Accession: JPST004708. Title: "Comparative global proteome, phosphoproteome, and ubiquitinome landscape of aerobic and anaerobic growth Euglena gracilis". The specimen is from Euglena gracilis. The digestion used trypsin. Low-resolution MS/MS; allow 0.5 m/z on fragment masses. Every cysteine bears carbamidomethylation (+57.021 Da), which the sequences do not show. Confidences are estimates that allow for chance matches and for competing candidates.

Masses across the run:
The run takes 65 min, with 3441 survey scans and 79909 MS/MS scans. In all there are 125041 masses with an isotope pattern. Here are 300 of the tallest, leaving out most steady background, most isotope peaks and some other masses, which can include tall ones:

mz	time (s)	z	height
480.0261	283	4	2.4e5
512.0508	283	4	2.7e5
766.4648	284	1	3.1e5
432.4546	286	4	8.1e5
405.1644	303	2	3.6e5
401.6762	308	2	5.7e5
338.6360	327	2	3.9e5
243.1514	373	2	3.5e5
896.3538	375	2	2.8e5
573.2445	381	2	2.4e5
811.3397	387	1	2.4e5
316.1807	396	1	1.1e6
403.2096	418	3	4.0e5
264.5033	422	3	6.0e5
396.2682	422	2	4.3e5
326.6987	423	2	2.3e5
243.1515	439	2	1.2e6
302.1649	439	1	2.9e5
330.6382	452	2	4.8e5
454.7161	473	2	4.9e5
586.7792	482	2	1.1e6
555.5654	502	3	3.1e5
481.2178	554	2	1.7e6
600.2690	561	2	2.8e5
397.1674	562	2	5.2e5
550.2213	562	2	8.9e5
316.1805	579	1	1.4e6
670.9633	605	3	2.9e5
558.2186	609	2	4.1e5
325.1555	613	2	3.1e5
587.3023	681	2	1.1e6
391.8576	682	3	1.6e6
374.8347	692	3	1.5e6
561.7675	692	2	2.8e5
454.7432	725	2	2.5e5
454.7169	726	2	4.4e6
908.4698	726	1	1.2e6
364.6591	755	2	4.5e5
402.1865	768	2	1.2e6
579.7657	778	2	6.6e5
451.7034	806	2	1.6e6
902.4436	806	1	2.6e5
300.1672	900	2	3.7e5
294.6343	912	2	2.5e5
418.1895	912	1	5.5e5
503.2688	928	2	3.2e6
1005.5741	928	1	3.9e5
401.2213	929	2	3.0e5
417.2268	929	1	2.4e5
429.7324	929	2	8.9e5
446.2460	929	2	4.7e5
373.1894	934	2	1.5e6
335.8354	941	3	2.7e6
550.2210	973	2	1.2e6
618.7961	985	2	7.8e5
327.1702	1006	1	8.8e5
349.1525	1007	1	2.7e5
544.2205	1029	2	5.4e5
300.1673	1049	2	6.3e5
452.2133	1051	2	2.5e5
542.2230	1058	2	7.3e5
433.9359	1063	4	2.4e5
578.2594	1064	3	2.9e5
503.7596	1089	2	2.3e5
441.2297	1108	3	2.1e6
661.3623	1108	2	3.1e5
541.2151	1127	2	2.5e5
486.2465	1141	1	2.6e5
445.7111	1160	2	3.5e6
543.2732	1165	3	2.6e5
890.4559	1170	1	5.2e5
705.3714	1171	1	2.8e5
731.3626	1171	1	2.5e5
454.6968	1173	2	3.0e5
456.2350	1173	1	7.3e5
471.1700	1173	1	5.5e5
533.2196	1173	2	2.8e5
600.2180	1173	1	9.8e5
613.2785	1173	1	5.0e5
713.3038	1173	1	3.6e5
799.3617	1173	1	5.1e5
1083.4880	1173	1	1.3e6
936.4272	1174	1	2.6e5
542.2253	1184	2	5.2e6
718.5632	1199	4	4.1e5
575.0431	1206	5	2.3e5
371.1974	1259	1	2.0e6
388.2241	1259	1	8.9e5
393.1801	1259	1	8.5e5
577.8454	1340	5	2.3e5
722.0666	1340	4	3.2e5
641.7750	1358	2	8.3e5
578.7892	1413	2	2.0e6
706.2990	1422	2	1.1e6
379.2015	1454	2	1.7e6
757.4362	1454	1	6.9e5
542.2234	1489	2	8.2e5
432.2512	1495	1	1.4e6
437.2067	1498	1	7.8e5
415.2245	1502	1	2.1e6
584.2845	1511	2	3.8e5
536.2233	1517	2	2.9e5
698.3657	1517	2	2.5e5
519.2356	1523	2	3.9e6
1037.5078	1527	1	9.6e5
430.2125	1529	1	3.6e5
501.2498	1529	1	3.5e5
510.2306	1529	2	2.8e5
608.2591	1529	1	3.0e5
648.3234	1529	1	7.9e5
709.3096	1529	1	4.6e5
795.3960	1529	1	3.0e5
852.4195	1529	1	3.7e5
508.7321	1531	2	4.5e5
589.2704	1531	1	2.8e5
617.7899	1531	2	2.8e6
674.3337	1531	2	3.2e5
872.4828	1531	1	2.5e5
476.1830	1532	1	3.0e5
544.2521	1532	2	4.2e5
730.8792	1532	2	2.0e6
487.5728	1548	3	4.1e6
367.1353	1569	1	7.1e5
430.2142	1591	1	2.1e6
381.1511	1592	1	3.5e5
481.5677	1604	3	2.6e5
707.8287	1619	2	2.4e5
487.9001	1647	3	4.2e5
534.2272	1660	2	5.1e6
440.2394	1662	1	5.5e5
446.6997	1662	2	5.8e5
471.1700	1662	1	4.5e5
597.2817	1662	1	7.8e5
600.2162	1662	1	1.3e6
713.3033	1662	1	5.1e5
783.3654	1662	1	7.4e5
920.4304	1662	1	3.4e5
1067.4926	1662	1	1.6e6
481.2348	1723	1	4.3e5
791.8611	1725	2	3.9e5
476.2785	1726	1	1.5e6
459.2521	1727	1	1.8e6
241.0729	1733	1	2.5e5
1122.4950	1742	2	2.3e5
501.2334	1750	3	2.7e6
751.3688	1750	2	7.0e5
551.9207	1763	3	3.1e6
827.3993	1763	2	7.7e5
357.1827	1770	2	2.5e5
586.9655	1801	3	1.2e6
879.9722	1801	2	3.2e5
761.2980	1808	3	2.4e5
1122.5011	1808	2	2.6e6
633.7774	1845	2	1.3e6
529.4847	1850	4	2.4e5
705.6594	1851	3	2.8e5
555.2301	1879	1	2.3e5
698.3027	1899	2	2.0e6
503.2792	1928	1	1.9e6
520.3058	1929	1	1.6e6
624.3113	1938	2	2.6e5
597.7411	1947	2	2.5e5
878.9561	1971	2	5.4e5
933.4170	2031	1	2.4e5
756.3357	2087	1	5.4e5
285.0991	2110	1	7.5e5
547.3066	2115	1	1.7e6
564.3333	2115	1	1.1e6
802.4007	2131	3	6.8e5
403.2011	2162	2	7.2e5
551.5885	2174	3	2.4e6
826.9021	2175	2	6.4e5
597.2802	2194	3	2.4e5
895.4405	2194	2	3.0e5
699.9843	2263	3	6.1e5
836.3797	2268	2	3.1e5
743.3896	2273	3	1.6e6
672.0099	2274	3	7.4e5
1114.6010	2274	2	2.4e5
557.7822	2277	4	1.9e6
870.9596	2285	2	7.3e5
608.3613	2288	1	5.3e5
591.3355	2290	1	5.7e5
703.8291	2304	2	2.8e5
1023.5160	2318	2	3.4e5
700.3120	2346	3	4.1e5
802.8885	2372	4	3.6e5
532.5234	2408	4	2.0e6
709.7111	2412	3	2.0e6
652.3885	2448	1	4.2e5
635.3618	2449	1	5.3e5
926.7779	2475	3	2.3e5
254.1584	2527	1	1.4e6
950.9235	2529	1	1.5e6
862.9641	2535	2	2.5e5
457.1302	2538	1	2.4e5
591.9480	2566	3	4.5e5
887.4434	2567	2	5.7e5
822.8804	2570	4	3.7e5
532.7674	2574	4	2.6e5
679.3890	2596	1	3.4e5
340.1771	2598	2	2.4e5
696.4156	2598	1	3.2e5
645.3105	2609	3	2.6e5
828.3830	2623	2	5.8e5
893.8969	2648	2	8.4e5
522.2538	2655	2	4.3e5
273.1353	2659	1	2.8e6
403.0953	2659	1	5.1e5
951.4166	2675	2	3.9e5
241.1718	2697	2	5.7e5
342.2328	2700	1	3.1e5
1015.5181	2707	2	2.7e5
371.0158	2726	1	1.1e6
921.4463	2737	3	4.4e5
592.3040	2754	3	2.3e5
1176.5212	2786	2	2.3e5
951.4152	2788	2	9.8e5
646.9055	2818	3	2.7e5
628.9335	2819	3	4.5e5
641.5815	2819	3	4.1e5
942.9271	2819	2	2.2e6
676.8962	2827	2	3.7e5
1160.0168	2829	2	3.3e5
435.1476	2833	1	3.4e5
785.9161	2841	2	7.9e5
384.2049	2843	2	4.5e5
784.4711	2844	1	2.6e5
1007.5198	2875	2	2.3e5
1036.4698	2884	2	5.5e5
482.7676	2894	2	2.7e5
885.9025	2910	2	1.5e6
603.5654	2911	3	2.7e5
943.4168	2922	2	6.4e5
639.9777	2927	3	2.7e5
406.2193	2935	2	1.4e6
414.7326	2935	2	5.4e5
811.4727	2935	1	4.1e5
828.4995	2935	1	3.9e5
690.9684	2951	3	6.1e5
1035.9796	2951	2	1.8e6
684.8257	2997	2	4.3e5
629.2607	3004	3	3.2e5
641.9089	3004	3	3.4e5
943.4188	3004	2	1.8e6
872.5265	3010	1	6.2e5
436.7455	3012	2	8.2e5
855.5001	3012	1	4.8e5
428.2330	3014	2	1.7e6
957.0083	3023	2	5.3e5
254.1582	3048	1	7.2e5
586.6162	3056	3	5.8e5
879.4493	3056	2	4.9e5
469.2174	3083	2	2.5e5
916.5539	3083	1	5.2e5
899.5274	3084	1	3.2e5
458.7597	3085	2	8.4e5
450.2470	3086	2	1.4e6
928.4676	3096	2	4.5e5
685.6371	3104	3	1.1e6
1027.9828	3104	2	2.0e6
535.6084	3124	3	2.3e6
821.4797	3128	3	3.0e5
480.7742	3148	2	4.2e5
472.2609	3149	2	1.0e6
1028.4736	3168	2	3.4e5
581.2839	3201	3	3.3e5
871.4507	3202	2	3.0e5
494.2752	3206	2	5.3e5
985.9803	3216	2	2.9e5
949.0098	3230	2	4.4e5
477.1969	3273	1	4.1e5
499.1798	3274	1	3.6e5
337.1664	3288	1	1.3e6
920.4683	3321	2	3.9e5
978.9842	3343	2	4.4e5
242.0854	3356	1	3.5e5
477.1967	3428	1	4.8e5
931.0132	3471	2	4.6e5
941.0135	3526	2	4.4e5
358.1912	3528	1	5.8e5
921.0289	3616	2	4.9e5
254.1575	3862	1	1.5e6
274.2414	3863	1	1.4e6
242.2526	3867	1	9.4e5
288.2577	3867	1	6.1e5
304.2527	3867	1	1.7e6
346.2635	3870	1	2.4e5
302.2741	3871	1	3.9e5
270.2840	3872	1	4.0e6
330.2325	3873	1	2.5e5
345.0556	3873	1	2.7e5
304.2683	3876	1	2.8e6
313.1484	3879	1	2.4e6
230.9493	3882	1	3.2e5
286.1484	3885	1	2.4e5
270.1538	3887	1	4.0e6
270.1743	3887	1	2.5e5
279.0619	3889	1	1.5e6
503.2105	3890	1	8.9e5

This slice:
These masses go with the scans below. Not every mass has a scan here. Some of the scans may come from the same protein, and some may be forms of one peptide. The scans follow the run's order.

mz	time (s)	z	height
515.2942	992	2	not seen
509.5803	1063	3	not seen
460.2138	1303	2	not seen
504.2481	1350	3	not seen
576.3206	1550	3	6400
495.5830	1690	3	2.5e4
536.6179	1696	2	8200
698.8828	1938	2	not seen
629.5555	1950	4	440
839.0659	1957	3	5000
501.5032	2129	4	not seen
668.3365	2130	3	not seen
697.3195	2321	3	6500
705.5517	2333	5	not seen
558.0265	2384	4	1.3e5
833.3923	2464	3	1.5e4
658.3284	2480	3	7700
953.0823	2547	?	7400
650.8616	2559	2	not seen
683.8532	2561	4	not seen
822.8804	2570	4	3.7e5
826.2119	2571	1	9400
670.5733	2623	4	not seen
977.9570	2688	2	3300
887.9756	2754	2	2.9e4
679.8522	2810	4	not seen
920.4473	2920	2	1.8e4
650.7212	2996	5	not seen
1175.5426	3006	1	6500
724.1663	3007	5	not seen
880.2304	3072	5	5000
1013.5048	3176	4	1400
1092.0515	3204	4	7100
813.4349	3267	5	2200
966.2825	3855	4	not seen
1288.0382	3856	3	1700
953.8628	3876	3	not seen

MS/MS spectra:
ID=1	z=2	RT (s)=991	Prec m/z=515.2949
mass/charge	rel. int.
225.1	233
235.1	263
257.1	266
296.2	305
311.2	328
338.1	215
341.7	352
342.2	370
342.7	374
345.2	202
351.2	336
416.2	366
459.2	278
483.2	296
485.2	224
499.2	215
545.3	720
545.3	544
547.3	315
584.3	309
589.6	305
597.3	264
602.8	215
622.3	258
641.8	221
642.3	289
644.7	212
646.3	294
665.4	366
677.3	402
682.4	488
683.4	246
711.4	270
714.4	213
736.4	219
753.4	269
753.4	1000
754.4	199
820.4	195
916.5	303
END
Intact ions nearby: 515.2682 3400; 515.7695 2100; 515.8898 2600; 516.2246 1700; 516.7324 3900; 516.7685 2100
Peptide: IYAHSLIGR [secure]
Protein: Calcium ion binding protein (B5THA4, Euglena gracilis)
Peak assignments:
* 342.2 = y6++
* 345.2 = y3
* 459.2 = y8++
* 485.2 = b4
* 545.3 = y5
* 682.4 = y6
* 683.4 = y6 M+1
* 736.4 = y7-NH3
* 753.4 = y7
* 754.4 = y7 M+1
* 916.5 = y8

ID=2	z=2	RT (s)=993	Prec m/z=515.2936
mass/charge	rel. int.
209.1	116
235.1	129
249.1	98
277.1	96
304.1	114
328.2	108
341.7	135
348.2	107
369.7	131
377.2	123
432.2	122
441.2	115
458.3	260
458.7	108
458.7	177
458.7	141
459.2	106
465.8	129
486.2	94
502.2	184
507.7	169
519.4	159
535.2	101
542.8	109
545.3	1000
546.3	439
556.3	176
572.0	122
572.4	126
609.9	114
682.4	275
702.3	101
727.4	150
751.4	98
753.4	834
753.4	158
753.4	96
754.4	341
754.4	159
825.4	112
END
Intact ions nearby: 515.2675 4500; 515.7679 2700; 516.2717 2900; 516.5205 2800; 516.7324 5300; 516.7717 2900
The same precursor as scan 1 and at about the same time. Recurring here: scan 1's y5, y6, y6++ and y7.
Peptide: IYAHSLIGR [secure]
Protein: Calcium ion binding protein (B5THA4, Euglena gracilis)
Peak assignments:
* 249.1 = a2
* 277.1 = b2
* 328.2 = y3-NH3
* 341.7 = y6++
* 348.2 = b3
* 377.2 = y7++
* 458.3 = y4
* 458.7 = y8++
* 545.3 = y5
* 546.3 = y5 M+1
* 572.4 = b5
* 682.4 = y6
* 753.4 = y7

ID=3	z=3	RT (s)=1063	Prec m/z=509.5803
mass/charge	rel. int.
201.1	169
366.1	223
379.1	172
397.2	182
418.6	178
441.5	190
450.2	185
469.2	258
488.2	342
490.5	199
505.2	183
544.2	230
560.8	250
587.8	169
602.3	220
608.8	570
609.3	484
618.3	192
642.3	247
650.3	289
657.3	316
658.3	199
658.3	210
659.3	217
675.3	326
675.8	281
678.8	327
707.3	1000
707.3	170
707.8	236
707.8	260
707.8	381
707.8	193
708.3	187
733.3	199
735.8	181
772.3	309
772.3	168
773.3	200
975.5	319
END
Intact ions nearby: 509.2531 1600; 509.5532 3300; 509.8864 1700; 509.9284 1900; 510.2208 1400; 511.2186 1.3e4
Peptide: IDHK(+114.04)FDLM(+15.99)YSK [secure]
Protein: Tubulin alpha chain (TUBA, P33625, Euglena gracilis)
Peak assignments:
* 201.1 = a2
* 366.1 = b3
* 379.1 = y3-H2O
* 397.2 = y3
* 544.2 = y4
* 650.3 = y9++
* 657.3 = y5
* 707.3 = y10++
* 772.3 = y6

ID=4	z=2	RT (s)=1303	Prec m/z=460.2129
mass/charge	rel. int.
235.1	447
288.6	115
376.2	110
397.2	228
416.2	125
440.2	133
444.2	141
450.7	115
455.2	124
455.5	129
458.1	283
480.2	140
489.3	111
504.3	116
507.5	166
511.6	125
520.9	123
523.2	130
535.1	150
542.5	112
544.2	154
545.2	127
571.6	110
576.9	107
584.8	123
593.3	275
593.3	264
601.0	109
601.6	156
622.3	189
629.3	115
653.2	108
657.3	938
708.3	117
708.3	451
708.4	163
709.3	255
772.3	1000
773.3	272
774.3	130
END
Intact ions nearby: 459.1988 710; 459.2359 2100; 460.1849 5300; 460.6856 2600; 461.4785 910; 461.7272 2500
Relative to scan 3, the neutral mass is about 607.31 Da lighter. Recurring here: scan 3's y3, y4, y5 and y6.
Peptide: FDLM(+15.99)YSK [probable]
Protein: Tubulin alpha chain (TUBA, P33625, Euglena gracilis)
Peak assignments:
* 235.1 = a2
* 376.2 = b3
* 397.2 = y3
* 523.2 = b4
* 544.2 = y4
* 657.3 = y5
* 772.3 = y6

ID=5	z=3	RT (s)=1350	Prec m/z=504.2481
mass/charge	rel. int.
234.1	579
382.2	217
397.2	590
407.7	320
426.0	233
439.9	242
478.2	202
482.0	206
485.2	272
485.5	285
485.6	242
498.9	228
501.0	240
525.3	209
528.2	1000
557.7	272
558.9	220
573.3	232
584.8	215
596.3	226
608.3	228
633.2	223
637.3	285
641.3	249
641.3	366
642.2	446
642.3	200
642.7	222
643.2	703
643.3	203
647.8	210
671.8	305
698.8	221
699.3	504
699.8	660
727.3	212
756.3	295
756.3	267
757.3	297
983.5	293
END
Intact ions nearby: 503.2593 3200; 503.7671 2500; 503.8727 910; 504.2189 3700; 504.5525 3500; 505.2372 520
Against scan 3, the neutral mass is about 16.00 Da lighter. Recurring here: scan 3's y3. Shifted by that mass, divided by the ion's charge: scan 3's y4 to 528.2, y5 to 641.3, y6 to 756.3, y9++ to 642.2, y10++ to 699.8.
Peptide: IDHK(+114.04)FDLMYSK [secure]
Protein: Tubulin alpha chain (TUBA, P33625, Euglena gracilis)
Peak assignments:
* 234.1 = y2
* 397.2 = y3
* 528.2 = y4
* 557.7 = b8++
* 573.3 = y8++
* 608.3 = b4
* 641.3 = y5
* 642.2 = y9++
* 699.8 = y10++
* 756.3 = y6
* 983.5 = b7

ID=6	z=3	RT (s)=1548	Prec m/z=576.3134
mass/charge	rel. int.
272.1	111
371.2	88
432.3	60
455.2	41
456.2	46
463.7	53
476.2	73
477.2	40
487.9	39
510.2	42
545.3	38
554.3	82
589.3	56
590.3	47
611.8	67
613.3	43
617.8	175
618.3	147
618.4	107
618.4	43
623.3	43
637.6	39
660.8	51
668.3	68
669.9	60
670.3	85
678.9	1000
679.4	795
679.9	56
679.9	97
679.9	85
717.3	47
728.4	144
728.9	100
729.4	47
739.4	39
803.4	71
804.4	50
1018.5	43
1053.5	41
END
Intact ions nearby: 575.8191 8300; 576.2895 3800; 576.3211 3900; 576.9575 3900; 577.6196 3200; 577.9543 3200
Peptide: GDVVPK(+114.04)DVNASVATIK [probable]
Protein: Tubulin alpha chain (TUBA, P33625, Euglena gracilis)
Peak assignments:
* 272.1 = b3
* 371.2 = b4
* 432.3 = y4
* 618.3 = y6
* 669.9 = y12-H2O++
* 678.9 = y12++
* 728.4 = y13++
* 803.4 = y8

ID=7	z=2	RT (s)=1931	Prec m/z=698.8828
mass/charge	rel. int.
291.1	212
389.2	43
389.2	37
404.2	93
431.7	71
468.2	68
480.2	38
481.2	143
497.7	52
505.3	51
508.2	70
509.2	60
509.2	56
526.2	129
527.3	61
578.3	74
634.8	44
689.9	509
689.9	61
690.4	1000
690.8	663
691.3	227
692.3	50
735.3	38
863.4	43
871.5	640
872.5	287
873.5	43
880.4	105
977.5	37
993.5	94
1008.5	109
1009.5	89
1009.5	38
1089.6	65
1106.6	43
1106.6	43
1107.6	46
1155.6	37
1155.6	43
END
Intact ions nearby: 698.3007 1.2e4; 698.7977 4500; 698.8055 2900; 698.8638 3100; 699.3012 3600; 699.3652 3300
Peptide: QLFHPEQLISGK [secure]
Protein: Tubulin alpha chain (TUBA, P33625, Euglena gracilis)
Peak assignments:
* 291.1 = y3
* 389.2 = b3
* 404.2 = y4
* 508.2 = b4-H2O
* 526.2 = b4
* 527.3 = b4 M+1
* 578.3 = y10++
* 634.8 = y11++
* 690.4 = p-H2O++
* 690.8 = p-NH3++
* 735.3 = b6-NH3
* 863.4 = b7-NH3
* 871.5 = y8
* 872.5 = y8 M+1
* 880.4 = b7
* 993.5 = b8
* 1008.5 = y9
* 1009.5 = y9 M+1
* 1089.6 = b9-NH3
* 1106.6 = b9
* 1155.6 = y10

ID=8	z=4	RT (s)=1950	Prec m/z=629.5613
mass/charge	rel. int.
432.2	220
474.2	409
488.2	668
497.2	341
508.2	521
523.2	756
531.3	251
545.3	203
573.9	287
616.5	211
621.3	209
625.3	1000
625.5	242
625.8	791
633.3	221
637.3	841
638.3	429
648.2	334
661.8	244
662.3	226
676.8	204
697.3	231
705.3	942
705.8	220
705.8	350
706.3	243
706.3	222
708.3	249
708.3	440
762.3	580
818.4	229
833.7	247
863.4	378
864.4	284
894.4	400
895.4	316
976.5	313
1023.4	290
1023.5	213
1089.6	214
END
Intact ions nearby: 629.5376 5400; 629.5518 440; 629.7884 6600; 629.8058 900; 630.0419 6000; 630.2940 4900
Peptide: QLFHPEQLISGK(+114.04)EDAANNYAR [secure]
Protein: Tubulin alpha chain (TUBA, P33625, Euglena gracilis)
Peak assignments:
* 497.2 = b8++
* 508.2 = b4-H2O or y13+++
* 523.2 = y4
* 625.3 = p-H2O++++
* 625.8 = b11++
* 633.3 = y10++
* 637.3 = y5
* 638.3 = y5 M+1
* 661.8 = y11++
* 705.3 = y12++
* 708.3 = y6
* 762.3 = y13++ or y7-NH3
* 818.4 = y14++
* 863.4 = b7-NH3
* 894.4 = y8
* 976.5 = b8-NH3
* 1023.4 = y9
* 1089.6 = b9-NH3

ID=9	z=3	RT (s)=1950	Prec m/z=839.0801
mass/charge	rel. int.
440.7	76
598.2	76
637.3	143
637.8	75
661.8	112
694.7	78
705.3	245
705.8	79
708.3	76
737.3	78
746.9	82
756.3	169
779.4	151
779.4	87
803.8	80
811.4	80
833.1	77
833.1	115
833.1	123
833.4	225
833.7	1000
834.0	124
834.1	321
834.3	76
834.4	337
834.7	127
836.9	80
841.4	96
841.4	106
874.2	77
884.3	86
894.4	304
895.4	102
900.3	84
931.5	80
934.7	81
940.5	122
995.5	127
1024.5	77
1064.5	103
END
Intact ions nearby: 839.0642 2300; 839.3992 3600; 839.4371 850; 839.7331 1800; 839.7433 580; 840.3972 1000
Same neutral mass as scan 8, in a different charge state and at about the same time. The peaks in common include that scan's y5, y6, y8, y11++ and y12++.
Peptide: QLFHPEQLISGK(+114.04)EDAANNYAR [secure]
Protein: Tubulin alpha chain (TUBA, P33625, Euglena gracilis)
Peak assignments:
* 440.7 = b7++
* 637.3 = y5
* 661.8 = y11++
* 705.3 = y12++
* 708.3 = y6
* 746.9 = b12++
* 779.4 = y7
* 811.4 = b13++
* 833.4 = p-H2O+++
* 894.4 = y8
* 895.4 = y8 M+1
* 940.5 = b16++
* 995.5 = y17++
* 1064.5 = y18++

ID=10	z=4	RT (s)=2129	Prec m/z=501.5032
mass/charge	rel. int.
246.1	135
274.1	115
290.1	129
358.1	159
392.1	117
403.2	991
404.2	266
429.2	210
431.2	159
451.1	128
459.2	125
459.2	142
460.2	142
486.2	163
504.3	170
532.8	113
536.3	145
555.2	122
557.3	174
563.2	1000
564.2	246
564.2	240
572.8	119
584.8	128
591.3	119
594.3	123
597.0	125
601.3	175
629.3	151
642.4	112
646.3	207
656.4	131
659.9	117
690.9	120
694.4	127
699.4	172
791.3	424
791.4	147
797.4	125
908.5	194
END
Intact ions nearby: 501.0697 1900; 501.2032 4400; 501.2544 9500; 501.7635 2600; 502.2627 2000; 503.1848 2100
Peptide: GHYTIGK(+114.04)EIVDLCLDR [secure]
Protein: Tubulin alpha chain (TUBA, P33625, Euglena gracilis)
Peak assignments:
* 290.1 = y2
* 358.1 = b3
* 403.2 = y3
* 404.2 = y3 M+1
* 431.2 = a4
* 459.2 = b4
* 557.3 = b9++
* 563.2 = y4
* 564.2 = y4 M+1
* 601.3 = a6
* 629.3 = b6
* 791.3 = y6

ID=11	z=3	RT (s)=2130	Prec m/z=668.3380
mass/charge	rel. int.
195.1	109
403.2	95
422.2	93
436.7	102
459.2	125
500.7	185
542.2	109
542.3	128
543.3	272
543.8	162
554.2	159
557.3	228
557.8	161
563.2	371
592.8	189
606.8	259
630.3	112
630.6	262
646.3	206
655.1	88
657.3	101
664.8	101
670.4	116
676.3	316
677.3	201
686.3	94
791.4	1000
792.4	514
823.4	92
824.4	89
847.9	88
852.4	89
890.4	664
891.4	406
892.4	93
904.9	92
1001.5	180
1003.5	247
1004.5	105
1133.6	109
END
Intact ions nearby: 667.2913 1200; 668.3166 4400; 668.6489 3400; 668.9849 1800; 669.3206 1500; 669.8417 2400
The same neutral mass as scan 10, in a different charge state and at about the same time. The peaks in common include that scan's b4, b9++, y3, y4 and y6.
Peptide: GHYTIGK(+114.04)EIVDLCLDR [secure]
Protein: Tubulin alpha chain (TUBA, P33625, Euglena gracilis)
Peak assignments:
* 195.1 = b2
* 403.2 = y3
* 436.7 = b7++ or y7-H2O++
* 459.2 = b4
* 500.7 = b8++
* 554.2 = b5-H2O
* 557.3 = b9++
* 563.2 = y4
* 606.8 = b10++
* 664.8 = b11++
* 676.3 = y5
* 791.4 = y6
* 792.4 = y6 M+1
* 823.4 = y13++
* 890.4 = y7
* 891.4 = y7 M+1
* 904.9 = y14++
* 1003.5 = y8
* 1004.5 = y8 M+1

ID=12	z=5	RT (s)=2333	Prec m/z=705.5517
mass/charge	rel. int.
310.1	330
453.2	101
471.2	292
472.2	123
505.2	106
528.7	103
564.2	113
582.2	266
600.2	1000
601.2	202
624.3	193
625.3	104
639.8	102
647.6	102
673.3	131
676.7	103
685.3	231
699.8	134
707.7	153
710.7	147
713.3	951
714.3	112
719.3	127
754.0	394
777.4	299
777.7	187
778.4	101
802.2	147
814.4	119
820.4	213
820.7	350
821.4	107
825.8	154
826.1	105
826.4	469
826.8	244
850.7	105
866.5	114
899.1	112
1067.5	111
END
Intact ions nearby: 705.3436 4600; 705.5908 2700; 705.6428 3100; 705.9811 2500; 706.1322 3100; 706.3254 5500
Peptide: no reliable match

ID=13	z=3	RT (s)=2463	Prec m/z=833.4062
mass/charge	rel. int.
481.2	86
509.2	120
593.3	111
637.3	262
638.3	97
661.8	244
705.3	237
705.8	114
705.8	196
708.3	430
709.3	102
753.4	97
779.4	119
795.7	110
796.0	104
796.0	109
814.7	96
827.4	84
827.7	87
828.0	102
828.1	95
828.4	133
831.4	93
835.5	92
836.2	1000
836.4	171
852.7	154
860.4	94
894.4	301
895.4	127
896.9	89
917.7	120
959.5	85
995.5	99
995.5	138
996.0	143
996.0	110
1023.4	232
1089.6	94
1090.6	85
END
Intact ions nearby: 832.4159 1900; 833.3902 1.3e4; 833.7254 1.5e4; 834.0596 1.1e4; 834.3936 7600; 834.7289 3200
Relative to scan 8, this peptide measures about 17.02 Da lighter. The peaks in common include scan 8's y5, y6, y8, y9, y11++ and y12++.
Peptide: (-17.03)-QLFHPEQLISGK(+114.04)EDAANNYAR [probable]
Protein: Tubulin alpha chain (TUBA, P33625, Euglena gracilis)
Peak assignments:
* 481.2 = a4
* 509.2 = b4
* 637.3 = y5
* 638.3 = y5 M+1
* 661.8 = y11++
* 705.3 = y12++
* 708.3 = y6
* 709.3 = y6 M+1
* 779.4 = y7
* 827.7 = p-H2O+++
* 860.4 = b14++
* 894.4 = y8
* 895.4 = y8 M+1
* 996.0 = y17++
* 1023.4 = y9
* 1089.6 = b9

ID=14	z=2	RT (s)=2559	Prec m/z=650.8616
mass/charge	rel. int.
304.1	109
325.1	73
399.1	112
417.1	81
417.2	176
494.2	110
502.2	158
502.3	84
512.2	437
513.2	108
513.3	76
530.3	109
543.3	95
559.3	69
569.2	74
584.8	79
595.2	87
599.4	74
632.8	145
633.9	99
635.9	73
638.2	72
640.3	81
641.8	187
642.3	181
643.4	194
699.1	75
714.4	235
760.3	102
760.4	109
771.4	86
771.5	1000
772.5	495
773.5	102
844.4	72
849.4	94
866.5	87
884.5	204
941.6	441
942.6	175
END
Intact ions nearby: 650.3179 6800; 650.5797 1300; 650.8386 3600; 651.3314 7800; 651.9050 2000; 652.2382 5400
Peptide: GGTGSGLGALLLER [secure]
Protein: a variant or close relative of Tubulin alpha chain (TUBA, P33625, Euglena gracilis)
Peak assignments:
* 304.1 = y2
* 399.1 = b6-H2O
* 417.1 = b6 or y3
* 502.2 = a7
* 512.2 = b7-H2O
* 513.2 = b7-H2O M+1
* 530.3 = y4
* 543.3 = y11++
* 559.3 = a8
* 569.2 = b8-H2O
* 584.8 = y12-H2O++
* 640.3 = b9-H2O
* 641.8 = p-H2O++
* 643.4 = y5
* 714.4 = y6
* 771.5 = y7
* 772.5 = y7 M+1
* 866.5 = b11-H2O
* 884.5 = y8
* 941.6 = y9
* 942.6 = y9 M+1

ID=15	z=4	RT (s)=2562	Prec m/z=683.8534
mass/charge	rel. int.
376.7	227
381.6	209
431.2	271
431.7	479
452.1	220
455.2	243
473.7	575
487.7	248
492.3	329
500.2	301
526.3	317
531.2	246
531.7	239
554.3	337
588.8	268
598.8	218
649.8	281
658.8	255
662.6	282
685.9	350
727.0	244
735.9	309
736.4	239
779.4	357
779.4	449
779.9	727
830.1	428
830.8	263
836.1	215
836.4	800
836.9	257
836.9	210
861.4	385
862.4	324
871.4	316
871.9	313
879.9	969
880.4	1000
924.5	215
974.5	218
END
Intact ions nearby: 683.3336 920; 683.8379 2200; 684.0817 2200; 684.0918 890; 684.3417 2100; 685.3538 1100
Peptide: VQRAVCM(+15.99)ISNSTAIAEVFARIDHK [probable]
Protein: Tubulin alpha chain (TUBA, P33625, Euglena gracilis)
Peak assignments:
* 431.2 = b7++
* 455.2 = b4
* 487.7 = b8++
* 531.2 = b9++
* 554.3 = b5
* 649.8 = y11++
* 685.9 = y12++
* 727.0 = y13-H2O++ or y19+++
* 735.9 = y13++
* 779.9 = y14++
* 836.4 = y15++
* 861.4 = b7
* 880.4 = y16++
* 974.5 = b8

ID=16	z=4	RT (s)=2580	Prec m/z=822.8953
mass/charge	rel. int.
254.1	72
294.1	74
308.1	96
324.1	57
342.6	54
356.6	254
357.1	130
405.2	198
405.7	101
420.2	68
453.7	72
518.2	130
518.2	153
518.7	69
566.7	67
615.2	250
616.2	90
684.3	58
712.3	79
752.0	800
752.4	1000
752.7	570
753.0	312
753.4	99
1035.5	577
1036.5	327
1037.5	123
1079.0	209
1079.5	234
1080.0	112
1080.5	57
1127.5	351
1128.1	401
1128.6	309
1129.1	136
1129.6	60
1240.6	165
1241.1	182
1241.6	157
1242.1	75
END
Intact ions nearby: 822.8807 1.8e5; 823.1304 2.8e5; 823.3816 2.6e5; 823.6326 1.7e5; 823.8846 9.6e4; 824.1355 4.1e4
Peptide: unidentified

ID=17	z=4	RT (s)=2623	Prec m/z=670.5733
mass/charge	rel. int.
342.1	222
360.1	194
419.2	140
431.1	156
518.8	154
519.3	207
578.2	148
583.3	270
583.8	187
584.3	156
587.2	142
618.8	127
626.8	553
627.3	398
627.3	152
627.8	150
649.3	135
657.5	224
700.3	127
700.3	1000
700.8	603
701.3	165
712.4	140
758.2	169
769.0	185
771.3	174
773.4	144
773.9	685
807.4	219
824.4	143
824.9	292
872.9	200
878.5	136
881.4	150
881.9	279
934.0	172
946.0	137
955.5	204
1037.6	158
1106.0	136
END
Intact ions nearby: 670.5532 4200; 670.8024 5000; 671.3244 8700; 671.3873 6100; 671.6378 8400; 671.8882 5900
Peptide: AIGVEDDAFNTFFSETGAGK(+114.04)HVPR [probable]
Protein: Tubulin alpha chain (TUBA, P33625, Euglena gracilis)
Peak assignments:
* 518.8 = y9++
* 583.3 = y10++
* 626.8 = y11++
* 700.8 = y12++
* 758.2 = b14++
* 771.3 = b8
* 773.9 = y13++
* 807.4 = y6
* 824.9 = y14++
* 878.5 = y7
* 881.9 = y15++
* 955.5 = y16++
* 1106.0 = y19++

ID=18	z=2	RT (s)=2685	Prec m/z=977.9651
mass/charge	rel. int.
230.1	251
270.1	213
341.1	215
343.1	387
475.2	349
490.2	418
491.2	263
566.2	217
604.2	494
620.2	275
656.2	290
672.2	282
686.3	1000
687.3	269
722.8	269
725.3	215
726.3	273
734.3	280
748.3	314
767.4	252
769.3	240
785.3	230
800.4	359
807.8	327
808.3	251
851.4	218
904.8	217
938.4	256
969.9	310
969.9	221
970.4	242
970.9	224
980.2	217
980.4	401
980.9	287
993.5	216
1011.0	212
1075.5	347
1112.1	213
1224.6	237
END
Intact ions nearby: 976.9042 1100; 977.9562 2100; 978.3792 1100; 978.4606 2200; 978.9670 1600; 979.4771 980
Peptide: no peptide assigned

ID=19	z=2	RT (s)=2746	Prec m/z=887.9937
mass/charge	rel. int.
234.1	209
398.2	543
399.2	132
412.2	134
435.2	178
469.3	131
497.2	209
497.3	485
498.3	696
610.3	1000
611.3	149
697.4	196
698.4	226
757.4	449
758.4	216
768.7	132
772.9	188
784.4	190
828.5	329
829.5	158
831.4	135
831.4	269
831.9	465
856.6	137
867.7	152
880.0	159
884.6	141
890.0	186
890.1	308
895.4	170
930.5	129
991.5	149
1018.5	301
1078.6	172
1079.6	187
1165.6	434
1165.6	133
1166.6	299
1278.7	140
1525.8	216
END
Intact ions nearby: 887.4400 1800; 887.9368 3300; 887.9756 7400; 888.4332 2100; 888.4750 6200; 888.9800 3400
Peptide: IHFVLSSYAPIISAEK [secure]
Protein: Tubulin alpha chain (TUBA, P33625, Euglena gracilis)
Peak assignments:
* 234.1 = b2-NH3
* 398.2 = b3
* 399.2 = b3 M+1
* 469.3 = a4
* 497.3 = b4
* 610.3 = b5
* 611.3 = b5 M+1
* 697.4 = b6
* 757.4 = y7
* 758.4 = y7 M+1
* 784.4 = b7
* 828.5 = y8
* 829.5 = y8 M+1
* 831.9 = y15++
* 880.0 = p-NH3++
* 991.5 = y9
* 1018.5 = b9
* 1078.6 = y10
* 1165.6 = y11
* 1278.7 = y12

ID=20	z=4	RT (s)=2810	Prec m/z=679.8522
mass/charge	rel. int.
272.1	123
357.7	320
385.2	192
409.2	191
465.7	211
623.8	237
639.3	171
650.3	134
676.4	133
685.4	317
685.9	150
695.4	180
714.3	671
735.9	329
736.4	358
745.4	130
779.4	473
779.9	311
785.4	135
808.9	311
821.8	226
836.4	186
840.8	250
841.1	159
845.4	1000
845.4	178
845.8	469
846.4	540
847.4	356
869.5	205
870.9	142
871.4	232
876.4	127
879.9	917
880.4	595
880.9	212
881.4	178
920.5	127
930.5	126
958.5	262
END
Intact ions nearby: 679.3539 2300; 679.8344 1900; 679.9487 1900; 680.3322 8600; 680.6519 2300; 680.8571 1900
Compared with scan 15, the neutral mass is about 16.00 Da lighter. Recurring here: that scan's y14++, y15++ and y16++. Moved by the same mass: scan 15's b7 to 845.4, b8 to 958.5.
Peptide: VQRAVCMISNSTAIAEVFARIDHK [probable]
Protein: Tubulin alpha chain (TUBA, P33625, Euglena gracilis)
Peak assignments:
* 357.7 = b6++
* 623.8 = b11++
* 650.3 = y5-H2O or y11++
* 685.4 = y12++
* 714.3 = b6
* 736.4 = y13++
* 779.4 = y14++
* 836.4 = y15++
* 845.4 = b7
* 869.5 = y7-NH3
* 870.9 = y16-H2O++
* 879.9 = y16++
* 930.5 = a8
* 958.5 = b8

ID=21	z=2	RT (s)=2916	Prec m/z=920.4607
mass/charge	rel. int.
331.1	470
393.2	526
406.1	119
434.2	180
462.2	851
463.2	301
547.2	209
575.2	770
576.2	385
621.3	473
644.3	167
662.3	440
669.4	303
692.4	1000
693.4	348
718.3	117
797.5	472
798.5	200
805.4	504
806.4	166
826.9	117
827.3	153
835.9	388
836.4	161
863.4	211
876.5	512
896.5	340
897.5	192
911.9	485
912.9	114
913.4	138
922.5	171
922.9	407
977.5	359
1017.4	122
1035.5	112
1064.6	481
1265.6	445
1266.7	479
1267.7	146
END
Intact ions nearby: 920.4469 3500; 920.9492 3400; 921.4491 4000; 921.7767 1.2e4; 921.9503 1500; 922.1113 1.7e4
Peptide: AVCMISNSTAIAEVFAR [secure]
Protein: Tubulin alpha chain (TUBA, P33625, Euglena gracilis)
Peak assignments:
* 331.1 = b3
* 393.2 = y3
* 434.2 = a4
* 462.2 = b4
* 463.2 = b4 M+1
* 547.2 = a5
* 575.2 = b5
* 576.2 = b5 M+1
* 621.3 = y5
* 644.3 = b6-H2O
* 662.3 = b6
* 692.4 = y6
* 693.4 = y6 M+1
* 805.4 = y7
* 806.4 = y7 M+1
* 835.9 = y15++
* 863.4 = b8
* 876.5 = y8
* 977.5 = y9
* 1017.4 = b10-H2O
* 1035.5 = b10
* 1064.6 = y10
* 1265.6 = y12

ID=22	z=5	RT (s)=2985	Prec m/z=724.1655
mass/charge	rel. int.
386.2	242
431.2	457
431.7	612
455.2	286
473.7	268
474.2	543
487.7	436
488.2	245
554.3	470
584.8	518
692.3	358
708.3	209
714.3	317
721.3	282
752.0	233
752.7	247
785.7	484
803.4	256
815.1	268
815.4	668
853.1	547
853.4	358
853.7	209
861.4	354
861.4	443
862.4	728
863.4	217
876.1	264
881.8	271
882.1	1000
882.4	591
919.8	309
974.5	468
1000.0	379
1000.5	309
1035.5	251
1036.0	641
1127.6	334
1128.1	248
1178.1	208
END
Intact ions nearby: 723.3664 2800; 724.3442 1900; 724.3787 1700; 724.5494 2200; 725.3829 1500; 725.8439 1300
Relative to scan 15, this peptide measures about 884.41 Da heavier. The peaks in common include scan 15's b4, b5, b7, b7++, b8 and b8++. Moved by the same mass, divided by the ion's charge: scan 15's y12++ to 1127.6 (y19++ here), y13++ to 1178.1 (y20++ here).
Peptide: VQRAVCM(+15.99)ISNSTAIAEVFARIDHKFDLMYSK [probable]
Protein: Tubulin alpha chain (TUBA, P33625, Euglena gracilis)
Peak assignments:
* 431.7 = b7++
* 455.2 = b4
* 487.7 = b8++
* 554.3 = b5
* 584.8 = y9++
* 714.3 = b6
* 752.0 = y19+++
* 785.7 = y20+++
* 815.1 = y21+++
* 853.1 = y22+++
* 861.4 = b7
* 882.1 = y23+++
* 919.8 = y24+++
* 974.5 = b8
* 1000.0 = y16++
* 1036.0 = y17++
* 1127.6 = y19++
* 1178.1 = y20++

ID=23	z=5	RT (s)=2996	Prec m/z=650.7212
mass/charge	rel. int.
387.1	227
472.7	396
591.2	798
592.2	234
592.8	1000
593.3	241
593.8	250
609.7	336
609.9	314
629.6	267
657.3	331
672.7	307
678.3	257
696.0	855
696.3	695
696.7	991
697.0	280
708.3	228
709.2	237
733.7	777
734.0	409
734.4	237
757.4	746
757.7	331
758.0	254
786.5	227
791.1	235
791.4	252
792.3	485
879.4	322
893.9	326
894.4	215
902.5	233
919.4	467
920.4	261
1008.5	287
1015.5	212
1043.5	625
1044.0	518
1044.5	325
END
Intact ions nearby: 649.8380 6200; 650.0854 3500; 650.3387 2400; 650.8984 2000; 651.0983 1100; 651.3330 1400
Peptide: AVCM(+15.99)ISNSTAIAEVFARIDHKFDLM(+15.99)YSK [secure]
Protein: Tubulin alpha chain (TUBA, P33625, Euglena gracilis)
Peak assignments:
* 387.1 = y6++
* 591.2 = b5
* 592.2 = b5 M+1
* 592.8 = y9++
* 629.6 = y15+++
* 657.3 = y5
* 672.7 = y16+++
* 678.3 = b6
* 696.0 = y17+++
* 733.7 = y18+++
* 757.4 = y19+++
* 791.4 = y20+++
* 792.3 = b7
* 879.4 = b8
* 893.9 = y14++
* 919.4 = y7
* 920.4 = y7 M+1
* 1008.5 = y16++
* 1043.5 = y17++

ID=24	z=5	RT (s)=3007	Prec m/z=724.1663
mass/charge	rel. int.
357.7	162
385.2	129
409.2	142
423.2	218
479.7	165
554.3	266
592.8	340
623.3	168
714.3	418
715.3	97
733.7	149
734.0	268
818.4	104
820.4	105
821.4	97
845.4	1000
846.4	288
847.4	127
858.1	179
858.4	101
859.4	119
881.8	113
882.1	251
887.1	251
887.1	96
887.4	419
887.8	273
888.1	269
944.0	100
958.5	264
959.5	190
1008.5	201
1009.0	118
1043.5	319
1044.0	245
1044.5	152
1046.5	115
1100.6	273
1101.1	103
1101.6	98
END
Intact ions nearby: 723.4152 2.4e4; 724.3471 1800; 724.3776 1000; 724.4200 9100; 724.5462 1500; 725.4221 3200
Relative to scan 23, this peptide measures about 367.23 Da heavier. Recurring here: that scan's y9++, y16++, y17++ and y18+++. Shifted by that mass: scan 23's b5 to 958.5 (b8 here).
Peptide: VQRAVCMISNSTAIAEVFARIDHKFDLM(+15.99)YSK [probable]
Protein: Tubulin alpha chain (TUBA, P33625, Euglena gracilis)
Peak assignments:
* 357.7 = b6++
* 423.2 = b7++
* 479.7 = b8++
* 554.3 = b5
* 592.8 = y9++
* 714.3 = b6
* 715.3 = b6 M+1
* 734.0 = y18+++
* 820.4 = y21+++ or y13++
* 845.4 = b7
* 846.4 = b7 M+1
* 887.4 = y23+++
* 944.0 = y15++
* 958.5 = b8
* 959.5 = b8 M+1
* 1008.5 = y16++
* 1043.5 = y17++
* 1100.6 = y18++

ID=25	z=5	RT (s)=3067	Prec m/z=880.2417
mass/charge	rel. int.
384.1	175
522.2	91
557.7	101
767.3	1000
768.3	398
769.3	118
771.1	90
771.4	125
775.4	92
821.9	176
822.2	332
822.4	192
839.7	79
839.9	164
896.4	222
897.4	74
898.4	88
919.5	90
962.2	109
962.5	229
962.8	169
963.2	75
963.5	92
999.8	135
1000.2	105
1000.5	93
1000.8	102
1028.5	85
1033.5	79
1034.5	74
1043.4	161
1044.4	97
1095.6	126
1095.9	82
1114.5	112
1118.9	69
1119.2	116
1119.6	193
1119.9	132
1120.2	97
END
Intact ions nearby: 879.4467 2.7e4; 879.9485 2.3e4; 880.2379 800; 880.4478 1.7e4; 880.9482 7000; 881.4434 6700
Peptide: IHFVLSSYAPIISAEKAYHEQLSVAEITNAAFEPASM(+15.99)M(+15.99)AK [uncertain]
Protein: Tubulin alpha chain (TUBA, P33625, Euglena gracilis), if the peptide is right
Peak assignments:
* 522.2 = y9++
* 557.7 = y10++
* 767.3 = y7
* 768.3 = y7 M+1
* 822.2 = y15++
* 896.4 = y8
* 897.4 = y8 M+1
* 919.5 = b25+++ or a8
* 962.5 = b26+++
* 1000.2 = b27+++
* 1000.5 = b9-H2O
* 1033.5 = b28+++
* 1043.4 = y9
* 1044.4 = y9 M+1
* 1114.5 = y10
* 1119.2 = b31+++

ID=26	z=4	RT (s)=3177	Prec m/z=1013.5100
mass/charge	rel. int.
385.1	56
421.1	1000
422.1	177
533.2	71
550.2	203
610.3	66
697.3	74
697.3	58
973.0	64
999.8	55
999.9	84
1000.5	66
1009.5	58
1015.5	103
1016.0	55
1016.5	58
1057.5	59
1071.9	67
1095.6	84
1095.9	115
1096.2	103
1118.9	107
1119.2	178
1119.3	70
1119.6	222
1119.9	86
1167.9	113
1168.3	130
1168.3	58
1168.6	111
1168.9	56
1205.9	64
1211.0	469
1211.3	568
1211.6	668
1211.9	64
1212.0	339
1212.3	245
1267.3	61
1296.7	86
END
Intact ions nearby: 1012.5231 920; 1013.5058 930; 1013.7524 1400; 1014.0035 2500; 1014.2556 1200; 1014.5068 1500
Peptide: IHFVLSSYAPIISAEKAYHEQLSVAEITNAAFEPASM(+15.99) [probable]
Protein: Tubulin alpha chain (TUBA, P33625, Euglena gracilis)
Peak assignments:
* 421.1 = y4
* 422.1 = y4 M+1
* 550.2 = y5
* 610.3 = b5
* 999.9 = b27+++
* 1000.5 = b9-H2O
* 1095.6 = b30+++
* 1118.9 = y31+++ or b31+++
* 1168.3 = b32+++
* 1211.3 = b33+++
* 1296.7 = y12

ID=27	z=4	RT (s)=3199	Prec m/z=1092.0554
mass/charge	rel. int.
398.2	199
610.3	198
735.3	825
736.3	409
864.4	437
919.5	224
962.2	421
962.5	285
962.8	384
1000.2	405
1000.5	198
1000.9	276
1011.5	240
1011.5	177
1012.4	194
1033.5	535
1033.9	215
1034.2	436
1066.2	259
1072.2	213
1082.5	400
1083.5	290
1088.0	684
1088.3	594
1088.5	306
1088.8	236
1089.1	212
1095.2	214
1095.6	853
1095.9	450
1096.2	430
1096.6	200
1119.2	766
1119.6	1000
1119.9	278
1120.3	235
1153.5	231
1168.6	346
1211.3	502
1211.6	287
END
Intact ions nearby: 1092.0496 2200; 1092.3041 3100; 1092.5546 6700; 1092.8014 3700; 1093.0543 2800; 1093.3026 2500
Compared with scan 26, this peptide measures about 314.18 Da heavier. Shared peaks include scan 26's b5, b27+++, b30+++ and b33+++. Shifted by that mass: scan 26's y4 to 735.3 (y7 here), y5 to 864.4 (y8 here).
Peptide: IHFVLSSYAPIISAEKAYHEQLSVAEITNAAFEPASMMAK [probable]
Protein: Tubulin alpha chain (TUBA, P33625, Euglena gracilis)
Peak assignments:
* 398.2 = b3
* 610.3 = b5
* 735.3 = y7
* 736.3 = y7 M+1
* 864.4 = y8
* 919.5 = b25+++ or a8
* 962.5 = b26+++
* 1000.2 = b27+++
* 1000.5 = b9-H2O
* 1011.5 = y9
* 1033.5 = b28+++
* 1082.5 = y10
* 1083.5 = y10 M+1
* 1095.6 = b30+++
* 1119.6 = y21++
* 1153.5 = y11
* 1211.3 = b33+++

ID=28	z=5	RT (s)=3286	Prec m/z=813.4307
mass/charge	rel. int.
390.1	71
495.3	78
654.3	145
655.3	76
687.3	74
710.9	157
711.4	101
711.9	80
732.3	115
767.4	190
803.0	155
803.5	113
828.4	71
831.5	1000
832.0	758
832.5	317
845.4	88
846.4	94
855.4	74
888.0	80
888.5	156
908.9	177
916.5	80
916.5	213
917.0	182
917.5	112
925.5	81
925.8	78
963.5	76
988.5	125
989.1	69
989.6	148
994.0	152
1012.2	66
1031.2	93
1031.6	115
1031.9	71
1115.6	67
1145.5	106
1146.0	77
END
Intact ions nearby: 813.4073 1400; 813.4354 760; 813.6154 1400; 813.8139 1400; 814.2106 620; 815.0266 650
Peptide: LADNCTGLQGFLAFHAVGGGTGSGLGALLLERLSVDYGKK [probable]
Protein: a variant or close relative of Tubulin alpha chain (TUBA, P33625, Euglena gracilis)
Peak assignments:
* 495.3 = y4
* 654.3 = y11++
* 710.9 = y12++
* 732.3 = b7
* 767.4 = y13++
* 803.0 = y14++
* 828.4 = b8-NH3
* 831.5 = y15++
* 845.4 = b8
* 888.0 = y16++
* 908.9 = b17++
* 916.5 = y17++
* 925.5 = y28+++
* 988.5 = y19++
* 994.0 = b20++
* 1031.2 = y31+++
* 1115.6 = y23-H2O++
* 1145.5 = b24++

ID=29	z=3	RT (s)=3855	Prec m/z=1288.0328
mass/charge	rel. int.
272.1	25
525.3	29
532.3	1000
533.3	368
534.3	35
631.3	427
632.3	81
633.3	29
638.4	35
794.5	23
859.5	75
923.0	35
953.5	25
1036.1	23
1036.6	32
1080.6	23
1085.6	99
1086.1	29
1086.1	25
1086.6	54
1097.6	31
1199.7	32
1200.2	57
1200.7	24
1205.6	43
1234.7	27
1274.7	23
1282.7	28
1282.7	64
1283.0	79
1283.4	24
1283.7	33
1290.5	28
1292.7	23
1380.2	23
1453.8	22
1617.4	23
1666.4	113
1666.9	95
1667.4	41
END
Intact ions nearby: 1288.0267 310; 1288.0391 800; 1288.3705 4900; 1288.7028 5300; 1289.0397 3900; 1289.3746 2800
Peptide: LIAQVISSLTASLRFDGALNVDITEFQTNLVPYPR [probable]
Protein: Tubulin alpha chain (TUBA, P33625, Euglena gracilis)
Peak assignments:
* 272.1 = y2
* 525.3 = b5
* 532.3 = y4
* 533.3 = y4 M+1
* 631.3 = y5
* 632.3 = y5 M+1
* 638.4 = b6
* 794.5 = b8-H2O
* 923.0 = b18++
* 953.5 = y16++
* 1036.1 = b20++
* 1080.6 = b11-NH3
* 1085.6 = b21++
* 1097.6 = b11
* 1200.2 = b23++
* 1205.6 = y21++
* 1234.7 = y10
* 1283.0 = y22++
* 1453.8 = b14

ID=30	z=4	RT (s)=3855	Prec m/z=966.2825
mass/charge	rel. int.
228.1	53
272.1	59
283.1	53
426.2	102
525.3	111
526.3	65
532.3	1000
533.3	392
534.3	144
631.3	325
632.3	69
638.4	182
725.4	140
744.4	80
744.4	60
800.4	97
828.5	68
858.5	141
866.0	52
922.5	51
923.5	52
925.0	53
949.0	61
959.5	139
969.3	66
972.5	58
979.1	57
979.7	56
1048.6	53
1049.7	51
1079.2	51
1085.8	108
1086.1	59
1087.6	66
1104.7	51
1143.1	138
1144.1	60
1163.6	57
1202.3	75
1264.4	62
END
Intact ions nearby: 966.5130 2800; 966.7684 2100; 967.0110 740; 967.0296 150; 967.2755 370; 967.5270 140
Same neutral mass as scan 29, in a different charge state and at about the same time. Recurring here: that scan's b5, b6, b21++, y2, y4 and y5.
Peptide: LIAQVISSLTASLRFDGALNVDITEFQTNLVPYPR [probable]
Protein: Tubulin alpha chain (TUBA, P33625, Euglena gracilis)
Peak assignments:
* 272.1 = y2
* 426.2 = b4
* 525.3 = b5
* 532.3 = y4
* 533.3 = y4 M+1
* 631.3 = y5
* 632.3 = y5 M+1
* 638.4 = b6
* 725.4 = b7
* 744.4 = y6
* 858.5 = y7
* 959.5 = y8
* 979.1 = b19++
* 1085.8 = b21++
* 1087.6 = y9
* 1143.1 = b22++

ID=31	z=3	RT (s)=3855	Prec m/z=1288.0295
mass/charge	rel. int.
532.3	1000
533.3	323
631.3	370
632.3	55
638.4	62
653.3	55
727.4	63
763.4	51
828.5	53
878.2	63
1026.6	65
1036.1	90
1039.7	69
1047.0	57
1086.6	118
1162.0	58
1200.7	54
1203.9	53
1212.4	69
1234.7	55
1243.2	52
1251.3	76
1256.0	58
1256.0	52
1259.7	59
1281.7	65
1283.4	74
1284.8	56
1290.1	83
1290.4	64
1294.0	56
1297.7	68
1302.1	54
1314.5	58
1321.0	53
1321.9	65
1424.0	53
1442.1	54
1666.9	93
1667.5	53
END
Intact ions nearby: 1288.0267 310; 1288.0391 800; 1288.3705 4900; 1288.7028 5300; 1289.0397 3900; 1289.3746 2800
The same precursor as scan 29 and at about the same time. The peaks in common include that scan's b6, b20++, y4, y5, y10 and y22++.
Peptide: LIAQVISSLTASLRFDGALNVDITEFQTNLVPYPR [uncertain]
Protein: Tubulin alpha chain (TUBA, P33625, Euglena gracilis), if the peptide is right
Peak assignments:
* 532.3 = y4
* 533.3 = y4 M+1
* 631.3 = y5
* 632.3 = y5 M+1
* 638.4 = b6
* 1026.6 = b10
* 1036.1 = b20++
* 1234.7 = y10
* 1283.4 = y22++
* 1297.7 = b13

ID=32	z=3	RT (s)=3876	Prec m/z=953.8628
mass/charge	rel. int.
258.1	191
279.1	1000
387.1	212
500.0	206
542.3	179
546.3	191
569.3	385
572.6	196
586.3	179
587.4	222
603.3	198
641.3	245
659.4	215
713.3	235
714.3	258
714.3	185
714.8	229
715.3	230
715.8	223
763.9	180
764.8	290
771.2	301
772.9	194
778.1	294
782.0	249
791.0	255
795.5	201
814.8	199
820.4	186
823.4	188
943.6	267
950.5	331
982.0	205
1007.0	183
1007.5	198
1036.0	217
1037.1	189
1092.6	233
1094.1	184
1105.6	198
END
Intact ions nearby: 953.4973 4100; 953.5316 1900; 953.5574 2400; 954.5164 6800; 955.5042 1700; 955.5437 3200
Peptide: IWLACRFWFFLVFLIGILDGIFL [probable]
Protein: Photosystem II reaction center protein Z (psbZ, P32095, Euglena gracilis)
Peak assignments:
* 279.1 = y2
* 546.3 = y5-H2O
* 659.4 = y6-H2O
* 714.3 = b10++
* 771.2 = b11++
* 820.4 = b12++
* 950.5 = b14++
* 1007.5 = b15++
* 1036.0 = b16++
* 1105.6 = a8

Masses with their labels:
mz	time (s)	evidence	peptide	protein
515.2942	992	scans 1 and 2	IYAHSLIGR	Calcium ion binding protein (B5THA4)
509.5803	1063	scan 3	IDHK(+114.04)FDLM(+15.99)YSK	TUBA
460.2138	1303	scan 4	FDLM(+15.99)YSK	TUBA
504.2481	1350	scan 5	IDHK(+114.04)FDLMYSK	TUBA
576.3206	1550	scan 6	GDVVPK(+114.04)DVNASVATIK	TUBA
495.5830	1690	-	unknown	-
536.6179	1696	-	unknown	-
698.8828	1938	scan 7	QLFHPEQLISGK	TUBA
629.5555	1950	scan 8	QLFHPEQLISGK(+114.04)EDAANNYAR	TUBA
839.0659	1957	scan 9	QLFHPEQLISGK(+114.04)EDAANNYAR	TUBA
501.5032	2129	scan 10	GHYTIGK(+114.04)EIVDLCLDR	TUBA
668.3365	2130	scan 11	GHYTIGK(+114.04)EIVDLCLDR	TUBA
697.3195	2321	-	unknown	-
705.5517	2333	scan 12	unknown	-
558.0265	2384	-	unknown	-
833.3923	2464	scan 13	(-17.03)-QLFHPEQLISGK(+114.04)EDAANNYAR	TUBA
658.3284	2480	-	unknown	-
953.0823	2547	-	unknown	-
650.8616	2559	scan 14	GGTGSGLGALLLER	a variant or close relative of TUBA
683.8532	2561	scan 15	VQRAVCM(+15.99)ISNSTAIAEVFARIDHK	TUBA
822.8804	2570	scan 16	unknown	-
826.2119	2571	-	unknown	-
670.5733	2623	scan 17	AIGVEDDAFNTFFSETGAGK(+114.04)HVPR	TUBA
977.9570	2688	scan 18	unknown	-
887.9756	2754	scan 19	IHFVLSSYAPIISAEK	TUBA
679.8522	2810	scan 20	VQRAVCMISNSTAIAEVFARIDHK	TUBA
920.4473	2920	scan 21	AVCMISNSTAIAEVFAR	TUBA
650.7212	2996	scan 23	AVCM(+15.99)ISNSTAIAEVFARIDHKFDLM(+15.99)YSK	TUBA
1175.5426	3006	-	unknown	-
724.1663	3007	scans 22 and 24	VQRAVCM(+15.99)ISNSTAIAEVFARIDHKFDLMYSK	TUBA
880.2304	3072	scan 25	IHFVLSSYAPIISAEKAYHEQLSVAEITNAAFEPASM(+15.99)M(+15.99)AK (uncertain)	TUBA, if the peptide is right
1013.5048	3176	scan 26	IHFVLSSYAPIISAEKAYHEQLSVAEITNAAFEPASM(+15.99)	TUBA
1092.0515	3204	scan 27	IHFVLSSYAPIISAEKAYHEQLSVAEITNAAFEPASMMAK	TUBA
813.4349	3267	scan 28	LADNCTGLQGFLAFHAVGGGTGSGLGALLLERLSVDYGKK	a variant or close relative of TUBA
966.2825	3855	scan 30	LIAQVISSLTASLRFDGALNVDITEFQTNLVPYPR	TUBA
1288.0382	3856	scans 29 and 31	LIAQVISSLTASLRFDGALNVDITEFQTNLVPYPR	TUBA
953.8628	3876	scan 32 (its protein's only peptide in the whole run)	IWLACRFWFFLVFLIGILDGIFL	psbZ (rests on one peptide)

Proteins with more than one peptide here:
- Scans 3, 4, 5, 6, 7, 8, 9, 10, 11, 13, 14, 15, 17, 19, 20, 21, 22, 23, 24, 26, 27, 28, 29 and 30: 17 peptides of Tubulin alpha chain (TUBA, P33625, Euglena gracilis) or of its close relatives. Scans 25 and 31 may belong here too.